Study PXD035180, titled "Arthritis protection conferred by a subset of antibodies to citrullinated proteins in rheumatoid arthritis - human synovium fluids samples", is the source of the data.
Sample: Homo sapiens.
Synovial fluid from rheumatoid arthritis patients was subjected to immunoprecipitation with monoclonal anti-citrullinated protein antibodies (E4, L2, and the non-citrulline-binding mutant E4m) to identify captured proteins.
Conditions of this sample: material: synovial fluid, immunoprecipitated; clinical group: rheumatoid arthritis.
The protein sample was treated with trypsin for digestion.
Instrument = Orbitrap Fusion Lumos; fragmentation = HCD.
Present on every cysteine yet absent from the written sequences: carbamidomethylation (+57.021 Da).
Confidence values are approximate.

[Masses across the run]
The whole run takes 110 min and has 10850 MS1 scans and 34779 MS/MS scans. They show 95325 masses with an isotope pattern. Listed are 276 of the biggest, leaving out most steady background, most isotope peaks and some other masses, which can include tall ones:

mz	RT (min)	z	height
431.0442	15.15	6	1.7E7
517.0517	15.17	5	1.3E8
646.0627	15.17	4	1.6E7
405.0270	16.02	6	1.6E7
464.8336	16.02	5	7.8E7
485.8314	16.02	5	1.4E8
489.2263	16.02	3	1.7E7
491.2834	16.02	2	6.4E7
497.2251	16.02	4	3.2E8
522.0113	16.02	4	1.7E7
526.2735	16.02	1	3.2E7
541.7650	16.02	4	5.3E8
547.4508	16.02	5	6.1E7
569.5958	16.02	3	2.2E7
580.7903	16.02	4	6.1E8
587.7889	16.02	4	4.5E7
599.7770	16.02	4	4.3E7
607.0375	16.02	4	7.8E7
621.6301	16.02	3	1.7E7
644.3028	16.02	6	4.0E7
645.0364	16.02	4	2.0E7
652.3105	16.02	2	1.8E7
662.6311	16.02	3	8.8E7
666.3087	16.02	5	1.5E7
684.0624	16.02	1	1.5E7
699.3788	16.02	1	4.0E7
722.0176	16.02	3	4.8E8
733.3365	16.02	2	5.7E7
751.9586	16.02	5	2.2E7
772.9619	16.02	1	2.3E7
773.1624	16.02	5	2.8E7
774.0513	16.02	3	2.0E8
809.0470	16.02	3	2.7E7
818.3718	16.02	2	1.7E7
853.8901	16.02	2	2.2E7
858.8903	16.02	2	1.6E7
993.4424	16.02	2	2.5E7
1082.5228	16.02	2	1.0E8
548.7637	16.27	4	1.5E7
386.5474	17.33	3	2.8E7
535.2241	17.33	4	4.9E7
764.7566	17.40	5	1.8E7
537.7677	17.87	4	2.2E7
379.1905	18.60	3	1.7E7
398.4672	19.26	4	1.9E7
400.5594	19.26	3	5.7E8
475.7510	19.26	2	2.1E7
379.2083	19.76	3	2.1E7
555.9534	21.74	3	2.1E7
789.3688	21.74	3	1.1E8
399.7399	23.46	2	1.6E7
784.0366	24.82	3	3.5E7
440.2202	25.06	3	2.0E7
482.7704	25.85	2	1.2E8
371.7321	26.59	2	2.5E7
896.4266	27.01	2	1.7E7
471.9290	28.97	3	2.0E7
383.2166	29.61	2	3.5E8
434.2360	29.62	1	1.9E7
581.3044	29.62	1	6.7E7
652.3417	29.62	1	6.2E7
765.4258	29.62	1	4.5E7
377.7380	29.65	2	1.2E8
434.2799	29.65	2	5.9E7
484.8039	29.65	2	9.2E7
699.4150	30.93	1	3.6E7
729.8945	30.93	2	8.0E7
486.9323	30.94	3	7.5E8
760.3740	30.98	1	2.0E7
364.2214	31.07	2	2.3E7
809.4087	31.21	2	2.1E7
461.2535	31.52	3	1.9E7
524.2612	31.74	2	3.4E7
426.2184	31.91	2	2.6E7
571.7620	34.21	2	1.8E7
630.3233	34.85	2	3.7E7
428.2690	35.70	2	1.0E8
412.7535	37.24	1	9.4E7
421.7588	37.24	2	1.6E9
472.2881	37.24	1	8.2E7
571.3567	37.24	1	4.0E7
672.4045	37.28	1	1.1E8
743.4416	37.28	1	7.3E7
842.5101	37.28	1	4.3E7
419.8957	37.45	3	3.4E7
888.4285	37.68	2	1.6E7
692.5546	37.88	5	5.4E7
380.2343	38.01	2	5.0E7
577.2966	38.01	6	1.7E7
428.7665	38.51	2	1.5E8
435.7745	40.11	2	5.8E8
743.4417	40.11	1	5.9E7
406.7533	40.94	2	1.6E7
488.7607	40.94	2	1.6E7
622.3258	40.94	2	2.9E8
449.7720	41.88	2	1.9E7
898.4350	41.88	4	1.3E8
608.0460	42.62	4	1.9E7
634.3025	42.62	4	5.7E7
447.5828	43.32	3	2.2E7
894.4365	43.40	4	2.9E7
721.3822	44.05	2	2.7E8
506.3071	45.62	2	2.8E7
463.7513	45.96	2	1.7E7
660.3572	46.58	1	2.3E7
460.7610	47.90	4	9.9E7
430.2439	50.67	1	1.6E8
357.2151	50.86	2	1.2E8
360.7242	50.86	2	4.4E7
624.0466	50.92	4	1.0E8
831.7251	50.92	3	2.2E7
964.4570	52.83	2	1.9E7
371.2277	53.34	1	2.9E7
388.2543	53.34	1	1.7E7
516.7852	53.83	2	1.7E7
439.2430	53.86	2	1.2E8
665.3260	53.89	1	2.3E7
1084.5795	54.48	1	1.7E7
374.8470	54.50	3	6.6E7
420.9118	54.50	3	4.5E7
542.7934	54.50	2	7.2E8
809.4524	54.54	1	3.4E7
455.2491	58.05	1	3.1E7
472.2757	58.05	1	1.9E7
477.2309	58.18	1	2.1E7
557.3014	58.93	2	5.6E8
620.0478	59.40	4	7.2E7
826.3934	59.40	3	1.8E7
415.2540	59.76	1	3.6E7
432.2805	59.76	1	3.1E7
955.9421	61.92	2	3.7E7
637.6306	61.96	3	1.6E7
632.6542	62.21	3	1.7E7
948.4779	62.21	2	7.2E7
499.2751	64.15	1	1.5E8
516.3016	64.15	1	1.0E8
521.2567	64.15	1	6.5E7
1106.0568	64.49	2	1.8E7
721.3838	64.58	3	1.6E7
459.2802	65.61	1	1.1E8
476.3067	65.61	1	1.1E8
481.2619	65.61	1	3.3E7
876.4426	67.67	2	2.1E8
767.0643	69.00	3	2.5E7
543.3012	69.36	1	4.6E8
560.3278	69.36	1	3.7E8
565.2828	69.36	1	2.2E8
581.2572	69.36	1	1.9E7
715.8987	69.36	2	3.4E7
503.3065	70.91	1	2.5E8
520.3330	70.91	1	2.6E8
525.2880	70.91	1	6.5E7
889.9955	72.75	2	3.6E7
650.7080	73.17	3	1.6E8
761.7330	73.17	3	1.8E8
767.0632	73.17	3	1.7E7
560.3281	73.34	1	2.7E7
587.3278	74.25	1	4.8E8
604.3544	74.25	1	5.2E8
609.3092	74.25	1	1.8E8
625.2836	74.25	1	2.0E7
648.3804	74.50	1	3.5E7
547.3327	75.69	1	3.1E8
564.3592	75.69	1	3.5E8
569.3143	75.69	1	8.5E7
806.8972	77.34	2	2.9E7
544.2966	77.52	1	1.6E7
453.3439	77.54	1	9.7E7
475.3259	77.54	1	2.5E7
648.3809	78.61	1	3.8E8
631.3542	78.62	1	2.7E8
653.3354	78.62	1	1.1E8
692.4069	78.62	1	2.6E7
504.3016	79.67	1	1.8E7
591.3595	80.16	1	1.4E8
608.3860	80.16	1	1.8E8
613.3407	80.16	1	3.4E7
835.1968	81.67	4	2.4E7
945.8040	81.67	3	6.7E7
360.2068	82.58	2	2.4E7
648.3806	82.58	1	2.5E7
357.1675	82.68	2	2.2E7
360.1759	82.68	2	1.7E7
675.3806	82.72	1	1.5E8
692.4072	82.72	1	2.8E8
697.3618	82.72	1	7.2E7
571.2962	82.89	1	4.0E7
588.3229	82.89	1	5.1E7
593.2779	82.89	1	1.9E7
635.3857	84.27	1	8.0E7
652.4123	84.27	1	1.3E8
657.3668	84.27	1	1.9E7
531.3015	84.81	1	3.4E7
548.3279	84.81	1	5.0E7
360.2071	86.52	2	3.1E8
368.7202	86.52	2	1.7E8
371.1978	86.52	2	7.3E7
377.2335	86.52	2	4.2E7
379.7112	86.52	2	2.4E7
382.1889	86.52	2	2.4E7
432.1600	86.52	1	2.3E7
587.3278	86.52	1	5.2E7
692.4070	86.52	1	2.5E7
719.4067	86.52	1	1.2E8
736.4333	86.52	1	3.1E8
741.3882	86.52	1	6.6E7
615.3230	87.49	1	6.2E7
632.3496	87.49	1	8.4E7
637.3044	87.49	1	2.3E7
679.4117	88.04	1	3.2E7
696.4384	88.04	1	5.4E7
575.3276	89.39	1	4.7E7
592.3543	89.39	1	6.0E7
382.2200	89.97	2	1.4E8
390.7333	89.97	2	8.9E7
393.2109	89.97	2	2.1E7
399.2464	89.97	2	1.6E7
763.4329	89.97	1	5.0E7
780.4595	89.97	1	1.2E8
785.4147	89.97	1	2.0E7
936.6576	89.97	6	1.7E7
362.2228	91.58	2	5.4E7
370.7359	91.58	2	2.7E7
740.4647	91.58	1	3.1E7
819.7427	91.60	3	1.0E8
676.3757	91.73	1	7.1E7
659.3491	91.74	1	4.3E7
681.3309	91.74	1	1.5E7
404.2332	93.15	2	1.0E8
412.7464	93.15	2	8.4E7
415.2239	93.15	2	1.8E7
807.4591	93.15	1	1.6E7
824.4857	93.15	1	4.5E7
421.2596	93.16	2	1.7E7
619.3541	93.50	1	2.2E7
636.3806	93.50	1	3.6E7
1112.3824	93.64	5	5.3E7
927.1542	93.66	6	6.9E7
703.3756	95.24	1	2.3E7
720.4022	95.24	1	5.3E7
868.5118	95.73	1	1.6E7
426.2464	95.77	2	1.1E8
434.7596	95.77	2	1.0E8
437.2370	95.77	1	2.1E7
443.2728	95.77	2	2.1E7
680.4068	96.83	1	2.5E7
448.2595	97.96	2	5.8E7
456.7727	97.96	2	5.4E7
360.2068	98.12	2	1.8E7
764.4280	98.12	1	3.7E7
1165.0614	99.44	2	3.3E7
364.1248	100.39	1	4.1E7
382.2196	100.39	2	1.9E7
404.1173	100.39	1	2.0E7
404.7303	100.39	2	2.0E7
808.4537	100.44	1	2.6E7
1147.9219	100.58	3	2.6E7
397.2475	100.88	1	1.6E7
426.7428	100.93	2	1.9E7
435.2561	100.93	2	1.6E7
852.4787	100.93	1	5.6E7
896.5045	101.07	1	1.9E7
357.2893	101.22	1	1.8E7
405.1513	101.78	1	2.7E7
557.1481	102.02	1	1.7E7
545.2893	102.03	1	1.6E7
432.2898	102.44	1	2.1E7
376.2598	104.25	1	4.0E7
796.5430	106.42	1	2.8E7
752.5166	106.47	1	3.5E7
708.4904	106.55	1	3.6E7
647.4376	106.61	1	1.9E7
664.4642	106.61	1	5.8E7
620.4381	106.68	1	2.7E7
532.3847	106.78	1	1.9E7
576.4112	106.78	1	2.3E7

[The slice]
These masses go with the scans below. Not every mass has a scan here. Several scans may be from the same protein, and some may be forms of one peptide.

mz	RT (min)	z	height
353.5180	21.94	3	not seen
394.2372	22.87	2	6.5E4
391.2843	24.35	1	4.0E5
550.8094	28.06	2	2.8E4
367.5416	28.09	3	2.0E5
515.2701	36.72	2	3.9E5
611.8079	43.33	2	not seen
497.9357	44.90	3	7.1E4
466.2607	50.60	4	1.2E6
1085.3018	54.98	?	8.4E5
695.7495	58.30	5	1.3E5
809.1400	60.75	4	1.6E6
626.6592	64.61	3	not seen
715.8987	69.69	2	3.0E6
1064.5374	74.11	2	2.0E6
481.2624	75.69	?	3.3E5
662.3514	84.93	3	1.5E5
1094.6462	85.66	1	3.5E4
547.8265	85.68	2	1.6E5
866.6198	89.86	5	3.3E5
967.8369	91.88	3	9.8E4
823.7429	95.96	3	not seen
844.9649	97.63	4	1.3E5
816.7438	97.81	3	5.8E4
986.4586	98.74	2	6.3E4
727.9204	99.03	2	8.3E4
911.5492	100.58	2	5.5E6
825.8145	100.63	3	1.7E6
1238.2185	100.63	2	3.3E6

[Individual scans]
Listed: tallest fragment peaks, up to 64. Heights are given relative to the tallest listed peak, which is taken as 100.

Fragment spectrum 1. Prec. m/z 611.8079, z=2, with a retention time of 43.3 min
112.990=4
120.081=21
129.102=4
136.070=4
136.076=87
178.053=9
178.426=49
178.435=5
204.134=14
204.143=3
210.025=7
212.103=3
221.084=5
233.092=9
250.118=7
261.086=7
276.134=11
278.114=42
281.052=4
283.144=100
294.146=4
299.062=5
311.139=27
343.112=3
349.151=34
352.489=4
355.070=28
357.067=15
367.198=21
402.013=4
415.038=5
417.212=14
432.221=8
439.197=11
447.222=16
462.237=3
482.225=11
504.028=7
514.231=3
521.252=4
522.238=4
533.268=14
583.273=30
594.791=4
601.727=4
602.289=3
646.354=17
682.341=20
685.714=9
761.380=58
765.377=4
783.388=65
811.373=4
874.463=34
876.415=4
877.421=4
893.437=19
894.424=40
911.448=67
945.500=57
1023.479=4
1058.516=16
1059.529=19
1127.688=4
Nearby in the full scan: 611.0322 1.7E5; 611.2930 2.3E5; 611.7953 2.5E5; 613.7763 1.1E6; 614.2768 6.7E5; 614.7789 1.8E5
Hits:
* YNALDLTNNGK | confident
Marked peaks: y2 = 204.134; y4 = 432.221; y5 = 533.268; y6 = 646.354; y7 = 761.380; y8 = 874.463; y9 = 945.500; b2 = 278.114; b3 = 349.151; b4 = 462.237; y1-18 = 129.102; b2-17 = 261.086; a2 = 250.118; Imm-Y = 136.076

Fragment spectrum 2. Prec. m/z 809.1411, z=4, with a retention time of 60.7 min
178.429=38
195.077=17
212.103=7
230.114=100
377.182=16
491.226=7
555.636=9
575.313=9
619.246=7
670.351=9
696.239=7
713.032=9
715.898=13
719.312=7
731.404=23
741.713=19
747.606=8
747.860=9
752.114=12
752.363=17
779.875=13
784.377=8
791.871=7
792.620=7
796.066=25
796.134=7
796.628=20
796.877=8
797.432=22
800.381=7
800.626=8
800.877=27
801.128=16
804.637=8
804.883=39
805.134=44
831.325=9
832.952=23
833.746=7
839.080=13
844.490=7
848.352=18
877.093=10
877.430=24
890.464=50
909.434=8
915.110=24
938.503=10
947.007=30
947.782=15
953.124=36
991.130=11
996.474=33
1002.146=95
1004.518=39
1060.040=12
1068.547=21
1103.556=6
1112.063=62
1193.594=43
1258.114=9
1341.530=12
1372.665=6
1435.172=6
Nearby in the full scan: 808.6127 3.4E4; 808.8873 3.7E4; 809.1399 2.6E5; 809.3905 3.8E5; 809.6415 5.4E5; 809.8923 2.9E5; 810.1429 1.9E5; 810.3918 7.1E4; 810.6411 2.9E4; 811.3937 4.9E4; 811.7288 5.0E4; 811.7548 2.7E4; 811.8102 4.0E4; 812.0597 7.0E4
Hits:
* TQFNNNEYSQDLDAYNTKDKIGVELTGR | confident
Marked peaks: y5 = 575.313; y7 = 731.404; y8 = 844.490; y13^2 = 715.898; y14^2 = 797.432; y15^2 = 832.952; y15^3 = 555.636; y16^2 = 890.464; y17^2 = 947.007; y18^2 = 1004.518; y19^2 = 1068.547; y20^2 = 1112.063; y20^3 = 741.713; y21^2 = 1193.594; y21^3 = 796.066; y22^2 = 1258.114; y22^3 = 839.080; y23^3 = 877.093; y24^3 = 915.110; y25^3 = 953.124; y26^3 = 1002.146; b2 = 230.114; b3 = 377.182; b4 = 491.226; b6 = 719.312; b7 = 848.352; b11 = 1341.530; y19-17^2 = 1060.040; y20-17^2 = 1103.556; b2-18 = 212.103; b7-17 = 831.325; prec-18^4 = 804.637; prec-17^4 = 804.883; prec-17^4+i = 805.134; y23^3+i = 877.430

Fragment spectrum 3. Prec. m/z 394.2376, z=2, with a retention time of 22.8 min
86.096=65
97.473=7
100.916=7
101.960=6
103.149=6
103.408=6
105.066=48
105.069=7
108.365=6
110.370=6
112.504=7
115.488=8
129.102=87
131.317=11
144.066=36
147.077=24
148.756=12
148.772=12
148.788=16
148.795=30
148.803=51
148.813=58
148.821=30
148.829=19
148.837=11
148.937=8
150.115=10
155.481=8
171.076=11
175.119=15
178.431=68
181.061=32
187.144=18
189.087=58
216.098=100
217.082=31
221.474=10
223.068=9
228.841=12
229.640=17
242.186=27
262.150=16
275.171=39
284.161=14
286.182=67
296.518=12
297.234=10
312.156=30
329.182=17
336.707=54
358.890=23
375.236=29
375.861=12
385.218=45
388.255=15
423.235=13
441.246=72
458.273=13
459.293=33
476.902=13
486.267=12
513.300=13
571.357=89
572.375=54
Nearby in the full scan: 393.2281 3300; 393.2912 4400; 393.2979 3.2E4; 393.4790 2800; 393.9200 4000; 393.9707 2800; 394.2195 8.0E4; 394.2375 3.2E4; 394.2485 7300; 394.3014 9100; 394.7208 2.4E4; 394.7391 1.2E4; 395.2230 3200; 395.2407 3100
Hits: none found

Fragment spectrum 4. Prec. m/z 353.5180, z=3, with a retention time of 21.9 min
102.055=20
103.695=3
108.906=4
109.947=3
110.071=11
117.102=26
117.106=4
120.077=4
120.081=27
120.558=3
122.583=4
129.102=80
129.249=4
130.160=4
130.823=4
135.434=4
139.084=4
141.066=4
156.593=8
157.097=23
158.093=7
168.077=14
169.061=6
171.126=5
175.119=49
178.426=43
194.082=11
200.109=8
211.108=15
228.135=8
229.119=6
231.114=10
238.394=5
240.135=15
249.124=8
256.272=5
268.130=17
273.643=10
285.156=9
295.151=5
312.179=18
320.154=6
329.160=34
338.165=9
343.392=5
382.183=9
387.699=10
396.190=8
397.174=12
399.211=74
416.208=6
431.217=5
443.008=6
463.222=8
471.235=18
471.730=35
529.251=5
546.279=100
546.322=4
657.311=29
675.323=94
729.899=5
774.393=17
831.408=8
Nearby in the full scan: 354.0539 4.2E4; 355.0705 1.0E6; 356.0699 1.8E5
Hits:
* VQGVEFSHR | confident
Marked peaks: y1 = 175.119; y2 = 312.179; y2^2 = 156.593; y3 = 399.211; y3^2 = 200.109; y4 = 546.279; y4^2 = 273.643; y5 = 675.323; y5^2 = 338.165; y6 = 774.393; y6^2 = 387.699; y7 = 831.408; y7^2 = 416.208; b2 = 228.135; b3 = 285.156; y1-17 = 158.093; y2-17 = 295.151; y3-17 = 382.183; y4-17 = 529.251; y5-18 = 657.311; y5-18^2 = 329.160; y8-18^2 = 471.235; y8-17^2 = 471.730; b2-17 = 211.108; b3-17 = 268.130; internal-GV-28 = 129.102; internal-GV = 157.097; internal-VE = 229.119; internal-VEFS = 463.222; Imm-E = 102.055; Imm-H = 110.071; Imm-F = 120.081

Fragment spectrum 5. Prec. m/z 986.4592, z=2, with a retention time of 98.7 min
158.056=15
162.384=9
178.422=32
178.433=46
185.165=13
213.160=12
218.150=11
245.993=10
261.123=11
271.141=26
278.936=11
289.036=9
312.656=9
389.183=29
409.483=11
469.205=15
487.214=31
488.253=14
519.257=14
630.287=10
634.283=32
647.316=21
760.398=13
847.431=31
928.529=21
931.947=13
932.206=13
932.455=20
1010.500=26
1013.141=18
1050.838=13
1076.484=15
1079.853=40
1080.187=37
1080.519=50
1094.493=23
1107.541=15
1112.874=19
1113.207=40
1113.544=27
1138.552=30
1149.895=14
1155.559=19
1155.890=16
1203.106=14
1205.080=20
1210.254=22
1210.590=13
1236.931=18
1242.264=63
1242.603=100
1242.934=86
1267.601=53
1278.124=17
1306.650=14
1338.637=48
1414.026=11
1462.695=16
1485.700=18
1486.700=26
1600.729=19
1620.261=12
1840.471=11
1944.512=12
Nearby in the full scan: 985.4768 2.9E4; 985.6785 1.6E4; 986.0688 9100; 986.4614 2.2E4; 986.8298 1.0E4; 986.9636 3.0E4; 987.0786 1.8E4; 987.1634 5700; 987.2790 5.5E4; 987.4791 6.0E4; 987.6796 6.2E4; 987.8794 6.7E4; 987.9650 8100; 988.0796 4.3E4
Hits:
* (carb)-NLTDFAEQYSIQDWAK | fairly confident
Marked peaks: y2 = 218.150; y4 = 519.257; y5 = 647.316; y6 = 760.398; y7 = 847.431; y8 = 1010.500; y9 = 1138.552; y10 = 1267.601; y11 = 1338.637; y12 = 1485.700; y13 = 1600.729; b1 = 158.056; b2 = 271.141; b4 = 487.214; b5 = 634.283; y5-17 = 630.287; b4-18 = 469.205; y12+i = 1486.700

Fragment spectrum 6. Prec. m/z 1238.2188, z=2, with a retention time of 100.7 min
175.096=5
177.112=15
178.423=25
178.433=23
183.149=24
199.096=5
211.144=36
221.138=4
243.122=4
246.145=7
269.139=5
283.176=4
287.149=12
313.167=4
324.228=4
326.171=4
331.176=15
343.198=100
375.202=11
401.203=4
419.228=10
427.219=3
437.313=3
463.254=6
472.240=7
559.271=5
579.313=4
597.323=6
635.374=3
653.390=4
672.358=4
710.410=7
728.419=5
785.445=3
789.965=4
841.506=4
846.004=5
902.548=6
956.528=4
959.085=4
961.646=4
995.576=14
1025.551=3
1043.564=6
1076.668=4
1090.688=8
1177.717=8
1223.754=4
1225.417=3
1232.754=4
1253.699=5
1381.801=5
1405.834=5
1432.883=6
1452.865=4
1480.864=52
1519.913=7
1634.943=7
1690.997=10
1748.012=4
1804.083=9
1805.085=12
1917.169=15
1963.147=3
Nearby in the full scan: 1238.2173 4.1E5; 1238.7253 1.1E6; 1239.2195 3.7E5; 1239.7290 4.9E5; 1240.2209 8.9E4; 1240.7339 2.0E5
Hits:
* TLADLTLLDSPIKVPLLLSEPIN | confident
Marked peaks: y2 = 246.145; y3 = 343.198; y4 = 472.240; y5 = 559.271; y6 = 672.358; y7 = 785.445; y9 = 995.576; y13 = 1432.883; y14 = 1519.913; y15 = 1634.943; y16 = 1748.012; b4 = 401.203; b7 = 728.419; b8 = 841.506; b9 = 956.528; b10 = 1043.564; b12 = 1253.699; b13 = 1381.801; b14 = 1480.864; b16 = 1690.997; b16^2 = 846.004; b17 = 1804.083; b17^2 = 902.548; b18 = 1917.169; b18^2 = 959.085; y3-17 = 326.171; b6-18 = 597.323; b7-18 = 710.410; b10-18 = 1025.551; a14 = 1452.865; internal-PI-28 = 183.149; internal-PI = 211.144; internal-PLL = 324.228; internal-LSEP = 427.219; internal-PLLL = 437.313; internal-PLLLSE = 653.390; b17+i = 1805.085

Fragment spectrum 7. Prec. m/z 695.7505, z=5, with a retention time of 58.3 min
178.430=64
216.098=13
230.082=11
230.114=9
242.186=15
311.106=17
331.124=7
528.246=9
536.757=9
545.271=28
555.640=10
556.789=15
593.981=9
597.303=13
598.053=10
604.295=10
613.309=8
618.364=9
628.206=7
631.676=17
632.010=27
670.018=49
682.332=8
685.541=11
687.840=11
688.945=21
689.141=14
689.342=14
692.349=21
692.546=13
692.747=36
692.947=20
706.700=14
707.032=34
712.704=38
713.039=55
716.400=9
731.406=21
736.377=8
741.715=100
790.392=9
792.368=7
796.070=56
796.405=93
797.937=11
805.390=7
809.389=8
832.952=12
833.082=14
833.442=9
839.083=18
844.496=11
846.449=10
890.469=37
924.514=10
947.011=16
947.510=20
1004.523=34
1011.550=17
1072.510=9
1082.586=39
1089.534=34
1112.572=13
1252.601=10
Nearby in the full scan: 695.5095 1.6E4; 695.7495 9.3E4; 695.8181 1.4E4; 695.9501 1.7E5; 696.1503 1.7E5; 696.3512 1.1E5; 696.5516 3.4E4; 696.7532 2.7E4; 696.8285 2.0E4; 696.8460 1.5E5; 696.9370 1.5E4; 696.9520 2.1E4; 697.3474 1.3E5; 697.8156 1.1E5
Compared with scan 2, this peptide measures about 241.18 Da heavier. The peaks in common include scan 2's y15^2, y15^3, y16^2, y17^2, y18^2, y20^3, y21^3 and y22^3. Moved by the same mass: scan 2's b3 to 618.364 (b5 here), b7 to 1089.534 (b9 here).
Hits:
* LKTQFNNNEYSQDLDAYNTKDKIGVELTGR | fairly confident
Marked peaks: y7 = 731.406; y8 = 844.496; y15^2 = 832.952; y15^3 = 555.640; y16^2 = 890.469; y16^3 = 593.981; y17^2 = 947.011; y17^3 = 631.676; y18^2 = 1004.523; y18^3 = 670.018; y19^3 = 712.704; y20^3 = 741.715; y21^3 = 796.070; y22^3 = 839.083; b2 = 242.186; b5 = 618.364; b7 = 846.449; b9 = 1089.534; b9^2 = 545.271; b10 = 1252.601; b9-17 = 1072.510; b9-17^2 = 536.757; prec-17^5 = 692.349; internal-SQ = 216.098; internal-TQ = 230.114; internal-SQD = 331.124; y17^3+i = 632.010; prec-17^5+i = 692.546; prec-17^5+2i = 692.747; prec-17^5+3i = 692.947; y19^3+i = 713.039; y21^3+i = 796.405; y17^2+i = 947.510

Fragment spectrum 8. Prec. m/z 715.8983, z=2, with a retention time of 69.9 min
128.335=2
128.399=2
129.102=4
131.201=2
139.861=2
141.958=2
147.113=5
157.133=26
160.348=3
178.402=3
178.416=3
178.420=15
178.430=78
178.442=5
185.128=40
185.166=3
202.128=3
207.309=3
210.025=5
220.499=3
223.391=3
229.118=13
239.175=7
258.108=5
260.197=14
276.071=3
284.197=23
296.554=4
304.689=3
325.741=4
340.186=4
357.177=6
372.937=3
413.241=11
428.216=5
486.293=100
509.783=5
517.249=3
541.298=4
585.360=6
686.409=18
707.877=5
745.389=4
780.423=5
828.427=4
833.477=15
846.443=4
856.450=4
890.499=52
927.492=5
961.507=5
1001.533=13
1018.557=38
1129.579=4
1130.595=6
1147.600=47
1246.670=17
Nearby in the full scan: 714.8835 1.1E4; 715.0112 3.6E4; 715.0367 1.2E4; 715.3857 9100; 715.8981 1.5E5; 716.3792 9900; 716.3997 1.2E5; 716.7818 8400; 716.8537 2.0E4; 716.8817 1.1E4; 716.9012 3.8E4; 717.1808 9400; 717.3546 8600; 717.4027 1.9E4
Hits:
* ALVEQGFTVPEIK | confident
Marked peaks: y1 = 147.113; y2 = 260.197; y4 = 486.293; y5 = 585.360; y6 = 686.409; y7 = 833.477; y8 = 890.499; y9 = 1018.557; y9^2 = 509.783; y10 = 1147.600; y11 = 1246.670; b2 = 185.128; b3 = 284.197; b4 = 413.241; b5 = 541.298; b7 = 745.389; b8 = 846.443; y1-18 = 129.102; y9-17 = 1001.533; y10-18 = 1129.579; b8-18 = 828.427; b9-18 = 927.492; a2 = 157.133; internal-VE = 229.118; internal-EQ = 258.108; internal-PEI = 340.186; internal-VEQ = 357.177

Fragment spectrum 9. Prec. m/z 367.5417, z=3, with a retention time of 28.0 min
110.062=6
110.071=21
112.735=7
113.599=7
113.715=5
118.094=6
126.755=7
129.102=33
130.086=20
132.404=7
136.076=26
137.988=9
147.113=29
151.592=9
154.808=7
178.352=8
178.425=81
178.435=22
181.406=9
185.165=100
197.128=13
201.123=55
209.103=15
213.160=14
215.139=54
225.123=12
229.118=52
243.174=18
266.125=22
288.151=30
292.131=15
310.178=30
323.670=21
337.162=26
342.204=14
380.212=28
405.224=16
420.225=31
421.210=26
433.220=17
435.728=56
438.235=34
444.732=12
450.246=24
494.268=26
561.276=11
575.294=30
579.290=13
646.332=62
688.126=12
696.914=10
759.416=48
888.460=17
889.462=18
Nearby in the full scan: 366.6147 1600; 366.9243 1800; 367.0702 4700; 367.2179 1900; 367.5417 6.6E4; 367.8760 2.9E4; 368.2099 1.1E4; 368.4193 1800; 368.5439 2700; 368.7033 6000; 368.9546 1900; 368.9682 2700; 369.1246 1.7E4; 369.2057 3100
Hits:
* LVELAHQYK | confident
Marked peaks: y1 = 147.113; y2 = 310.178; y3 = 438.235; y4 = 575.294; y4^2 = 288.151; y5 = 646.332; y5^2 = 323.670; y6 = 759.416; y6^2 = 380.212; y7 = 888.460; y7^2 = 444.732; y8^2 = 494.268; b2 = 213.160; b3 = 342.204; y1-18 = 129.102; y1-17 = 130.086; y3-18 = 420.225; y3-17 = 421.210; y7-18^2 = 435.728; a2 = 185.165; internal-VE-28 = 201.123; internal-AH = 209.103; internal-VE = 229.118; internal-HQ = 266.125; internal-QY = 292.131; internal-AHQ = 337.162; internal-LAHQ = 450.246; Imm-H = 110.071; Imm-Y = 136.076; y7+i = 889.462

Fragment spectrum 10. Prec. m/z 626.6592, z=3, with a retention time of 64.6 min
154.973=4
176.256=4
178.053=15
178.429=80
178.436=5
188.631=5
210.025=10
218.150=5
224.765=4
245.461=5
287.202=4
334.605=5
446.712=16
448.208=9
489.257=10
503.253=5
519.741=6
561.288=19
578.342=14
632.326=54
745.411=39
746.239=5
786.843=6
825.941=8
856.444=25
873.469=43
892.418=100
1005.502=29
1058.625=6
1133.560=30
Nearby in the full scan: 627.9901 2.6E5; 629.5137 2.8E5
Hits:
* YRITENDIQIALDDAK | fairly confident
Marked peaks: y2 = 218.150; y4 = 448.208; y5 = 561.288; y6 = 632.326; y7 = 745.411; y8 = 873.469; b7 = 892.418; b7^2 = 446.712; b8 = 1005.502; b8^2 = 503.253; b9 = 1133.560; y8-17 = 856.444

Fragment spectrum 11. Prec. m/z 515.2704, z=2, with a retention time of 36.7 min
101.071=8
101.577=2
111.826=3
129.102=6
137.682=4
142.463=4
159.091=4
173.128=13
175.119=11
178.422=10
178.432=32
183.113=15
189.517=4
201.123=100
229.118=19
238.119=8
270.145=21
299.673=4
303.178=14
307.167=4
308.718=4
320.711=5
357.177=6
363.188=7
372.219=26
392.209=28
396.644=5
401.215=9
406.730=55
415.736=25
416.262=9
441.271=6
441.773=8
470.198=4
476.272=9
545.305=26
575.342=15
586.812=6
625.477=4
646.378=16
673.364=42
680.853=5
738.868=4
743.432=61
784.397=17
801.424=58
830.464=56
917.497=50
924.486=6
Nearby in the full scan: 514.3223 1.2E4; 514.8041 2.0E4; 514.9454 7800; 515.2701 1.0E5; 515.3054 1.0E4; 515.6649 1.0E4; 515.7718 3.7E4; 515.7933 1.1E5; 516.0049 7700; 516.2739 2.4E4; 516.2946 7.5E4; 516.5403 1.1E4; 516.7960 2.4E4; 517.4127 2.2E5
Hits:
* DIQQELQR | confident
Marked peaks: y1 = 175.119; y2 = 303.178; y3 = 416.262; y4 = 545.305; y5 = 673.364; y6 = 801.424; y6^2 = 401.215; b2 = 229.118; b3 = 357.177; y6-17 = 784.397; y6-18^2 = 392.209; a2 = 201.123; Imm-Q = 101.071

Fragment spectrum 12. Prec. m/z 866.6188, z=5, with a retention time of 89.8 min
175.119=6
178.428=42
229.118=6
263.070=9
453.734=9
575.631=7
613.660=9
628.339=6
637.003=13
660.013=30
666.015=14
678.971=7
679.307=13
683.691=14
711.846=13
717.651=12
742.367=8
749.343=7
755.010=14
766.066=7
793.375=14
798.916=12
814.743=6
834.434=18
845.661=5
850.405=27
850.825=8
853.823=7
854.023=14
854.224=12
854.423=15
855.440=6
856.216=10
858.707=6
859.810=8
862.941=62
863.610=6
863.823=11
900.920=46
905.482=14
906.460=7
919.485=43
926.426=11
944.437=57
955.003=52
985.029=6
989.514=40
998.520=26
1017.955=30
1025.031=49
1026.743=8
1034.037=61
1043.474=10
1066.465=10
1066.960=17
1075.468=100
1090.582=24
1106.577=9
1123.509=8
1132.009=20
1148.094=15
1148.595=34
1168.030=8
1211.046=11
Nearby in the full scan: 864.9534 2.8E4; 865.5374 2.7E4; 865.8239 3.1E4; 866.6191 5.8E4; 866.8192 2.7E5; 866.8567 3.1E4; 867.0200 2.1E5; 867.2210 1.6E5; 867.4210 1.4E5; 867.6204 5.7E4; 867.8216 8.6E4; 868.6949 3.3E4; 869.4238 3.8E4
Hits:
* VQGVEFSHRLNTDIAGLASAIDM(ox)STNYNSDSLHFSNVFR | fairly confident
Marked peaks: y1 = 175.119; y7 = 906.460; y7^2 = 453.734; y9 = 1106.577; y12^2 = 711.846; y13^2 = 793.375; y14^2 = 850.405; y15^2 = 900.920; y16^2 = 944.437; y17^2 = 1017.955; y17^3 = 678.971; y18^2 = 1075.468; y19^2 = 1132.009; y19^3 = 755.010; y21^2 = 1211.046; b13^2 = 742.367; b14^2 = 798.916; b15^2 = 834.434; b16^2 = 862.941; b16^3 = 575.631; b17^2 = 919.485; b18^2 = 955.003; b18^3 = 637.003; b19^2 = 998.520; b19^3 = 666.015; b20^2 = 1034.037; b21^2 = 1090.582; b22^2 = 1148.094; b23^3 = 814.743; y18-64^2 = 1043.474; y18-18^2 = 1066.465; y18-17^2 = 1066.960; b16-17^2 = 854.423; b19-18^2 = 989.514; b20-18^2 = 1025.031; prec-64^5 = 853.823; internal-VE = 229.118; internal-DM(ox) = 263.070; y17^3+i = 679.307; prec-64^5+i = 854.023; prec-64^5+2i = 854.224; b22^2+i = 1148.595

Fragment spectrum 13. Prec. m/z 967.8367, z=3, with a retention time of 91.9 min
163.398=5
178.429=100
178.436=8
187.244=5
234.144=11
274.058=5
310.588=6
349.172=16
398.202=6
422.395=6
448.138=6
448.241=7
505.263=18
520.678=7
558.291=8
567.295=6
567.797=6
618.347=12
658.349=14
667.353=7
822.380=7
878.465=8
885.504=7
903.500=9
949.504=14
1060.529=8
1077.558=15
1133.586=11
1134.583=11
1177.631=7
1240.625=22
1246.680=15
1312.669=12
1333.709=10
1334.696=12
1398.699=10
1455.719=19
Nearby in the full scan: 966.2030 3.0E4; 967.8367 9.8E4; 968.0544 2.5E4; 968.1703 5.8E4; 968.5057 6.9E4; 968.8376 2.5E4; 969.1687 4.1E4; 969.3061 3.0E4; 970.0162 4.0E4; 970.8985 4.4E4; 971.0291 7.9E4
Hits:
* FSLDGKAALTELSLGSAYQAM(ox)ILGVDSK | confident
Marked peaks: y2 = 234.144; y3 = 349.172; y4 = 448.241; y5 = 505.263; y6 = 618.347; y8 = 878.465; y9 = 949.504; y10 = 1077.558; y11 = 1240.625; y13 = 1398.699; y14 = 1455.719; b9 = 903.500; b11 = 1133.586; b11^2 = 567.295; b12 = 1246.680; b13 = 1333.709; b13^2 = 667.353; b26^2 = 1334.696; y9-64 = 885.504; y10-17 = 1060.529; b11-18^2 = 558.291; b13-18^2 = 658.349; b11^2+i = 567.797; b11+i = 1134.583

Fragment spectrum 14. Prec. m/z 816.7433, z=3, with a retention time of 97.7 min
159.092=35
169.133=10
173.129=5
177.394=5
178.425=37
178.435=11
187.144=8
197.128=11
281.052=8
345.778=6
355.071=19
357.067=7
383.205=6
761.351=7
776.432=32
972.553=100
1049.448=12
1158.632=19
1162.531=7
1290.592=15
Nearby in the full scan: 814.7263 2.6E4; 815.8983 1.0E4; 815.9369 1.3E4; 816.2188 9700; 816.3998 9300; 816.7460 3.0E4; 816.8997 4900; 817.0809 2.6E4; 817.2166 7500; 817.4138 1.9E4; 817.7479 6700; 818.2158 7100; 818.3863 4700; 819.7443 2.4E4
Hits:
* TIDQM(ox)LN(deam)SELQWPVPDIYLR | leaning
* TIDQ(deam)M(ox)LNSELQWPVPDIYLR | doubtful
Marked peaks for the leading candidate: y6 = 776.432; y8 = 972.553; y9 = 1158.632; b9 = 1049.448; b10 = 1162.531; b11 = 1290.592; b2-18 = 197.128; a2 = 187.144; internal-WPV = 383.205; Imm-W = 159.092

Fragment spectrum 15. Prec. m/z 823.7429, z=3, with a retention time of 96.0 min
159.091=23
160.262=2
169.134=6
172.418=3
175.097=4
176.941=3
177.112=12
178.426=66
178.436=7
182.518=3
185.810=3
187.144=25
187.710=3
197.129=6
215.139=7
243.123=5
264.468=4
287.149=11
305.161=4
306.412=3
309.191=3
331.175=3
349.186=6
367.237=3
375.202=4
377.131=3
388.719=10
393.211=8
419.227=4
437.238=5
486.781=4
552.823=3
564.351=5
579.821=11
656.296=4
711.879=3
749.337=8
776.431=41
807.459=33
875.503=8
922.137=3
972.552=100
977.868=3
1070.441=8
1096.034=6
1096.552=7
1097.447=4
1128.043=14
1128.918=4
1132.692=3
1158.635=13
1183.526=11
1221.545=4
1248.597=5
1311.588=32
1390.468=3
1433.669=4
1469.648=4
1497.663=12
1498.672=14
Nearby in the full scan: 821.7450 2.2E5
Hits:
* TIDQM(ox)LNSELQWPVPDIYLR plus a sodium ion in place of a proton (+21.982 Da), site not determined | tentative
Marked peaks: y4 = 564.351; y6 = 776.431; y6^2 = 388.719; y7 = 875.503; y8 = 972.552; y8^2 = 486.781; y9 = 1158.635; y9^2 = 579.821; y18^2 = 1128.043; b2 = 215.139; b9 = 1070.441; b10 = 1183.526; b11 = 1311.588; b12 = 1497.663; b2-18 = 197.129; b12-64 = 1433.669; a2 = 187.144; Imm-W = 159.091; b12+i = 1498.672

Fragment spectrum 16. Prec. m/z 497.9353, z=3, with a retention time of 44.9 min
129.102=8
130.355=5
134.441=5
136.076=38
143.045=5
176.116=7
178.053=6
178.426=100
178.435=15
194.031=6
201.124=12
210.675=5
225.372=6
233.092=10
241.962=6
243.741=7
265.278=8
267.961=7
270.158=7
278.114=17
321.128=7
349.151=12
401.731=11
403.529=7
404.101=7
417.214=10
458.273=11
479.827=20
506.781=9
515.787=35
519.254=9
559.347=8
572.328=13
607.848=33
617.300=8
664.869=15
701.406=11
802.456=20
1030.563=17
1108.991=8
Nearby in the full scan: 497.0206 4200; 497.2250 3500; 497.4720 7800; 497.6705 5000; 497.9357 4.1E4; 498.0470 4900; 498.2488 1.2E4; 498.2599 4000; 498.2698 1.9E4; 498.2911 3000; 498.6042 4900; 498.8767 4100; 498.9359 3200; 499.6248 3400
Compared with scan 1, the neutral mass is about 269.18 Da heavier. The peaks in common include that scan's b2 and b3. Shifted by that mass: scan 1's y4 to 701.406 (y6 here), y5 to 802.456 (y7 here), y7 to 1030.563 (y9 here).
Hits:
* YNALDLTNNGKLR | confident
Marked peaks: y6 = 701.406; y7 = 802.456; y7^2 = 401.731; y8^2 = 458.273; y9 = 1030.563; y9^2 = 515.787; y10^2 = 572.328; y11^2 = 607.848; y12^2 = 664.869; b2 = 278.114; b3 = 349.151; y9-18^2 = 506.781; Imm-Y = 136.076

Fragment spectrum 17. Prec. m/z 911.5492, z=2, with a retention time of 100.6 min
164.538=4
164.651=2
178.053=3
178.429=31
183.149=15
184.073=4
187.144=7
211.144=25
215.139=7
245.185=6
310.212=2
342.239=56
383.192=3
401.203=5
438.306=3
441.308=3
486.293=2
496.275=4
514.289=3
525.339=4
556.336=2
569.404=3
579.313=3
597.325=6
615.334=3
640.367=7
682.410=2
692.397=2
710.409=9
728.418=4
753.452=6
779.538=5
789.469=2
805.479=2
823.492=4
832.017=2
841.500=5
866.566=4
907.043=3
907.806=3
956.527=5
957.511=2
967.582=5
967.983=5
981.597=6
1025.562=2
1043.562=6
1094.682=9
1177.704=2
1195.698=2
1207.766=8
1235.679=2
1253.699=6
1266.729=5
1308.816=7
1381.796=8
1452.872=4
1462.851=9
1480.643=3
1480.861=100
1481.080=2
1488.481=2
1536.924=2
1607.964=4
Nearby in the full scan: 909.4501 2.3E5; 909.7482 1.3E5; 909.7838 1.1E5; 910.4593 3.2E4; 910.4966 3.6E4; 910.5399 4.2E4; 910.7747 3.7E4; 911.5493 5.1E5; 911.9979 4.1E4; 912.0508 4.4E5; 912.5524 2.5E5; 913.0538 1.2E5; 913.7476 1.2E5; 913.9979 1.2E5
Compared with scan 6, this peptide measures about 653.34 Da lighter. Shared peaks include scan 6's b4, b7, b8, b9, b10, b12, b13 and b14. Moved by the same mass: scan 6's y9 to 342.239 (y3 here), y13 to 779.538 (y7 here), y14 to 866.566 (y8 here), y15 to 981.597 (y9 here), y16 to 1094.682 (y10 here).
Hits:
* TLADLTLLDSPIKVPLL | confident
Marked peaks: y2 = 245.185; y3 = 342.239; y4 = 441.308; y5 = 569.404; y7 = 779.538; y8 = 866.566; y9 = 981.597; y10 = 1094.682; y11 = 1207.766; y12 = 1308.816; y14 = 1536.924; y15 = 1607.964; b2 = 215.139; b4 = 401.203; b5 = 514.289; b6 = 615.334; b7 = 728.418; b8 = 841.500; b9 = 956.527; b10 = 1043.562; b12 = 1253.699; b13 = 1381.796; b14 = 1480.861; b4-18 = 383.192; b5-18 = 496.275; b6-18 = 597.325; b7-18 = 710.409; b8-18 = 823.492; b12-18 = 1235.679; b14-18 = 1462.851; a2 = 187.144; a5 = 486.293; a14 = 1452.872; internal-PI-28 = 183.149; internal-PI = 211.144; internal-VPL = 310.212; internal-PIKV = 438.306

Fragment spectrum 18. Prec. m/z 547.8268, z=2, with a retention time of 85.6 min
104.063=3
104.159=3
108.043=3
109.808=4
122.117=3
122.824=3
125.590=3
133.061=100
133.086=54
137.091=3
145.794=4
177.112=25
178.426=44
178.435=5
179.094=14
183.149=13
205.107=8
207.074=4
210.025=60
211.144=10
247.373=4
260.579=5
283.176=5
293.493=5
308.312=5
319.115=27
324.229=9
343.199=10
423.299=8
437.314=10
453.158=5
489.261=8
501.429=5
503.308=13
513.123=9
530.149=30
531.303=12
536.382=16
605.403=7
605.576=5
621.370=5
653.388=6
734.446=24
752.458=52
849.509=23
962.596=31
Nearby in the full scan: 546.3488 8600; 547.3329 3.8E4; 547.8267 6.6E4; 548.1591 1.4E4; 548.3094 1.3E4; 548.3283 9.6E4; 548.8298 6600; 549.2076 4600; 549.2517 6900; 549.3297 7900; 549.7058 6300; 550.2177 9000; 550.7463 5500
Compared with scan 6, this peptide measures about 1380.78 Da lighter. Shared peaks include that scan's y3. Shifted by that mass: scan 6's b17 to 423.299 (b4 here), b18 to 536.382 (b5 here).
Hits:
* VPLLLSEPIN | confident
Marked peaks: y1 = 133.061; y3 = 343.199; b4 = 423.299; b5 = 536.382; b7 = 752.458; b8 = 849.509; b9 = 962.596; b6-18 = 605.403; b7-18 = 734.446; internal-PLL = 324.229; internal-PLLL = 437.314; internal-PLLLSE = 653.388

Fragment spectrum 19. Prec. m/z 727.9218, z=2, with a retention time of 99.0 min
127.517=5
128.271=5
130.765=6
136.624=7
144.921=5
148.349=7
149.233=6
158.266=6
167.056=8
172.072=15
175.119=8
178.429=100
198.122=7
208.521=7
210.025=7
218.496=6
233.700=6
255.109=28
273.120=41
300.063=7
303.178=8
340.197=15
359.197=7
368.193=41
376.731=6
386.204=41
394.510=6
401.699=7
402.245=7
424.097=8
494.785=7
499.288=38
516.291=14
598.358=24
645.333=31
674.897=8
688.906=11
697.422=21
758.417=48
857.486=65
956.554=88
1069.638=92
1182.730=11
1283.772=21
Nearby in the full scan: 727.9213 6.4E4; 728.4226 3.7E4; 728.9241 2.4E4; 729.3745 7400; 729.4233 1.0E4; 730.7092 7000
Hits:
* (carb)-QTIIVVLENVQR | fairly confident
Marked peaks: y1 = 175.119; y2 = 303.178; y3 = 402.245; y4 = 516.291; y5 = 645.333; y6 = 758.417; y7 = 857.486; y8 = 956.554; y9 = 1069.638; y10 = 1182.730; y11 = 1283.772; b1 = 172.072; b2 = 273.120; b3 = 386.204; b4 = 499.288; b5 = 598.358; b6 = 697.422; b2-18 = 255.109; b3-18 = 368.193

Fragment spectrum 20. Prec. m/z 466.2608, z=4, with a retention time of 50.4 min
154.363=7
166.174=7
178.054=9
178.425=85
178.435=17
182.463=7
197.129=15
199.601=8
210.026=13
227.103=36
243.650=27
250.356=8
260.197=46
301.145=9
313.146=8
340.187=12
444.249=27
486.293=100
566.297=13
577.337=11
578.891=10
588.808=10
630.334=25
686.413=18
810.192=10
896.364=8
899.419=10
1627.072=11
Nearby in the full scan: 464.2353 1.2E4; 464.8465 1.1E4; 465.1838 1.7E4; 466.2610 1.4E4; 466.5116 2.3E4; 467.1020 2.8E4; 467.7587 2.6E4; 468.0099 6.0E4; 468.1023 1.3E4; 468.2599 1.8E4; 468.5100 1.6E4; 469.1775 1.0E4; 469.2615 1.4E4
Compared with scan 8, this peptide measures about 431.23 Da heavier. Shared peaks include scan 8's y2, y4 and y6.
Hits:
* RM(ox)KALVEQGFTVPEIK | tentative
Marked peaks: y2 = 260.197; y4 = 486.293; y4^2 = 243.650; y6 = 686.413; b11-18^2 = 630.334; internal-PEI = 340.187

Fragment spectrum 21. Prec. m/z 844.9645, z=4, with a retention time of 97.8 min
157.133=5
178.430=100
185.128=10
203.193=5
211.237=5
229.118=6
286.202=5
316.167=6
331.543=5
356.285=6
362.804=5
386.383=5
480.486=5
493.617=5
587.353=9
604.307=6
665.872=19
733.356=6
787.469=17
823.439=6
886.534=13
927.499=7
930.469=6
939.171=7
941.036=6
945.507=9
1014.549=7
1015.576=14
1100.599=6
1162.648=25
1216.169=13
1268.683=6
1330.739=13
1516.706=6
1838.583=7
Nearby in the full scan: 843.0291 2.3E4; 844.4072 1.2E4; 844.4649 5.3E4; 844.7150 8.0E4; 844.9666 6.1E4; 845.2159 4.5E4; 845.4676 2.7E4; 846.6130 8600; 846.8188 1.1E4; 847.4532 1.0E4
Hits:
* ALVEQGFTVPEIKTILGTM(ox)PAFEVSLQALQK selected as M+2 | fairly confident
Marked peaks: y5 = 587.353; y7 = 787.469; y8 = 886.534; y9 = 1015.576; y10 = 1162.648; y12 = 1330.739; y12^2 = 665.872; b2 = 185.128; b9 = 945.507; b9-18 = 927.499; b19-17^2 = 1014.549; a2 = 157.133; internal-VE = 229.118; internal-PAF = 316.167

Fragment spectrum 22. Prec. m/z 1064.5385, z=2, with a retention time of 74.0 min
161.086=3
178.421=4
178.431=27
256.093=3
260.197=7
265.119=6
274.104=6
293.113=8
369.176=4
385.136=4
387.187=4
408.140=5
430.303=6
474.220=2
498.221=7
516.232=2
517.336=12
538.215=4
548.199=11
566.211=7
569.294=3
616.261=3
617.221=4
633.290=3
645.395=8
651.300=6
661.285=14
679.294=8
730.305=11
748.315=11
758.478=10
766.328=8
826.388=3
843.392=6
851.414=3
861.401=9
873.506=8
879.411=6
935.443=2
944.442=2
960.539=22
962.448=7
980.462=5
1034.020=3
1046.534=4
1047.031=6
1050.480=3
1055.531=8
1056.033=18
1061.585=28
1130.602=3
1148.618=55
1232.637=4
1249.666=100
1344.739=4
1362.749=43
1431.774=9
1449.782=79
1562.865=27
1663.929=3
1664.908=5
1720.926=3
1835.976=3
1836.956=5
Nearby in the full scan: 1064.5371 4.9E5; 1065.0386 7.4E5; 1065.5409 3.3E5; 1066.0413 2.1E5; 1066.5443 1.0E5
Hits:
* YEDGTLSLTSTSDLQSGIIK | confident
Marked peaks: y2 = 260.197; y4 = 430.303; y5 = 517.336; y6 = 645.395; y7 = 758.478; y8 = 873.506; y9 = 960.539; y10 = 1061.585; y11 = 1148.618; y12 = 1249.666; y13 = 1362.749; y14 = 1449.782; y15 = 1562.865; y16 = 1663.929; y17 = 1720.926; y18 = 1835.976; b2 = 293.113; b3 = 408.140; b5 = 566.211; b6 = 679.294; b7 = 766.328; b8 = 879.411; b9 = 980.462; y11-18 = 1130.602; y12-17 = 1232.637; y13-18 = 1344.739; y14-18 = 1431.774; b5-18 = 548.199; b6-18 = 661.285; b7-18 = 748.315; b8-18 = 861.401; b9-18 = 962.448; a2 = 265.119; a5 = 538.215; a6 = 651.300; a8 = 851.414; prec-18^2 = 1055.531; prec-17^2 = 1056.033; internal-DGT-18 = 256.093; internal-DGT = 274.104; internal-DGTL = 387.187

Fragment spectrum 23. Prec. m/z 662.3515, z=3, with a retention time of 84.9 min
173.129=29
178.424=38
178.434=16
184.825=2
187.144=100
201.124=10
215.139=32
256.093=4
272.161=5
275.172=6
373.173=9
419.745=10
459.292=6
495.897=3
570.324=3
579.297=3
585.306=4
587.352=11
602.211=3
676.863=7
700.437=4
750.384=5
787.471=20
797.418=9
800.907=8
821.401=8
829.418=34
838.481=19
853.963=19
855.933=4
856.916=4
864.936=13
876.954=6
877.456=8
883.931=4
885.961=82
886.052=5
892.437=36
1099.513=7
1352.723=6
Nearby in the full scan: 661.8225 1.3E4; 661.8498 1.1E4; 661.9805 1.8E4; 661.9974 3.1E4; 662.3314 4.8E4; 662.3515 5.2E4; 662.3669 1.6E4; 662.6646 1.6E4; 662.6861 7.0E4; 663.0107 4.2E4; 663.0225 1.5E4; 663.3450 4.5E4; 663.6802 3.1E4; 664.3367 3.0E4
Hits:
* TILGTM(ox)PAFEVSLQALQK with a sodium ion in place of a proton (+21.982 Da) (unlocalised) | fairly confident
Marked peaks: y2 = 275.172; y4 = 459.292; y5 = 587.352; y6 = 700.437; y7 = 787.471; y12 = 1352.723; y12^2 = 676.863; y13^2 = 750.384; y14^2 = 800.907; y15^2 = 829.418; y16^2 = 885.961; b2 = 215.139; b10 = 1099.513; y5-17 = 570.324; y15-64^2 = 797.418; y16-64^2 = 853.963; y16-18^2 = 876.954; y16-17^2 = 877.456; a2 = 187.144; internal-SL-28 = 173.129; internal-SL = 201.124; internal-LGT = 272.161

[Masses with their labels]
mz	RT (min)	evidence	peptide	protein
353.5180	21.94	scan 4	VQGVEFSHR	APOB
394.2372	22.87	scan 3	unassigned	-
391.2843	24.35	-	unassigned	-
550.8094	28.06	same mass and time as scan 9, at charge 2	LVELAHQYK	APOB
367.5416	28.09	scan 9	LVELAHQYK	APOB
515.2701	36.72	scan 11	DIQQELQR	APOB
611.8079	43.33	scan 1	YNALDLTNNGK	APOB
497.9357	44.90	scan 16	YNALDLTNNGKLR	APOB
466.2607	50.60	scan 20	RM(ox)KALVEQGFTVPEIK (uncertain)	APOB, if the peptide is right
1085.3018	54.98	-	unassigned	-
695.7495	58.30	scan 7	LKTQFNNNEYSQDLDAYNTKDKIGVELTGR	APOB
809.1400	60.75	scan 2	TQFNNNEYSQDLDAYNTKDKIGVELTGR	APOB
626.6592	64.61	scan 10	YRITENDIQIALDDAK	APOB
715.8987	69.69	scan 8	ALVEQGFTVPEIK	APOB
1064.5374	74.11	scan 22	YEDGTLSLTSTSDLQSGIIK	APOB
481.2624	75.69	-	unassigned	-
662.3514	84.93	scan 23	TILGTM(ox)PAFEVSLQALQK with a sodium ion in place of a proton (+21.982 Da) (unlocalised)	APOB
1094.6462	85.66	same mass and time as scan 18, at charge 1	VPLLLSEPIN	APOB
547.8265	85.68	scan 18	VPLLLSEPIN	APOB
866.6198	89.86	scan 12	VQGVEFSHRLNTDIAGLASAIDM(ox)STNYNSDSLHFSNVFR	APOB
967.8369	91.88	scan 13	FSLDGKAALTELSLGSAYQAM(ox)ILGVDSK	APOB
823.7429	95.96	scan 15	TIDQM(ox)LNSELQWPVPDIYLR, carrying a sodium ion in place of a proton (+21.982 Da) at an undetermined site (only a guess)	APOB, if the peptide is right
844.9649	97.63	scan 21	ALVEQGFTVPEIKTILGTM(ox)PAFEVSLQALQK selected as M+2	APOB
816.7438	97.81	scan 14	TIDQM(ox)LN(deam)SELQWPVPDIYLR (site uncertain)	APOB
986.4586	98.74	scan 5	(carb)-NLTDFAEQYSIQDWAK	APOB
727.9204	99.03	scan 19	(carb)-QTIIVVLENVQR	APOB
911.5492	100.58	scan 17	TLADLTLLDSPIKVPLL	APOB
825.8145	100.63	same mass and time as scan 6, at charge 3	TLADLTLLDSPIKVPLLLSEPIN	APOB
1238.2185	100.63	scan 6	TLADLTLLDSPIKVPLLLSEPIN	APOB

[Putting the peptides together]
- Scans 1, 2, 4, 5, 6, 7, 8, 9, 10, 11, 12, 13, 14, 16, 17, 18, 19, 21, 22 and 23: 20 peptides of Apolipoprotein B-100 (APOB, P04114). These scans cover residues 1537-1556, 1697-1724, 1803-1815, 1859-1897, 1983-2035, 2086-2097, 2149-2164, 2361-2369, 2527-2534, 2560-2575, 2579-2609 and 2675-2694 of its 4563 residues. Scans 15 and 20 may belong here too.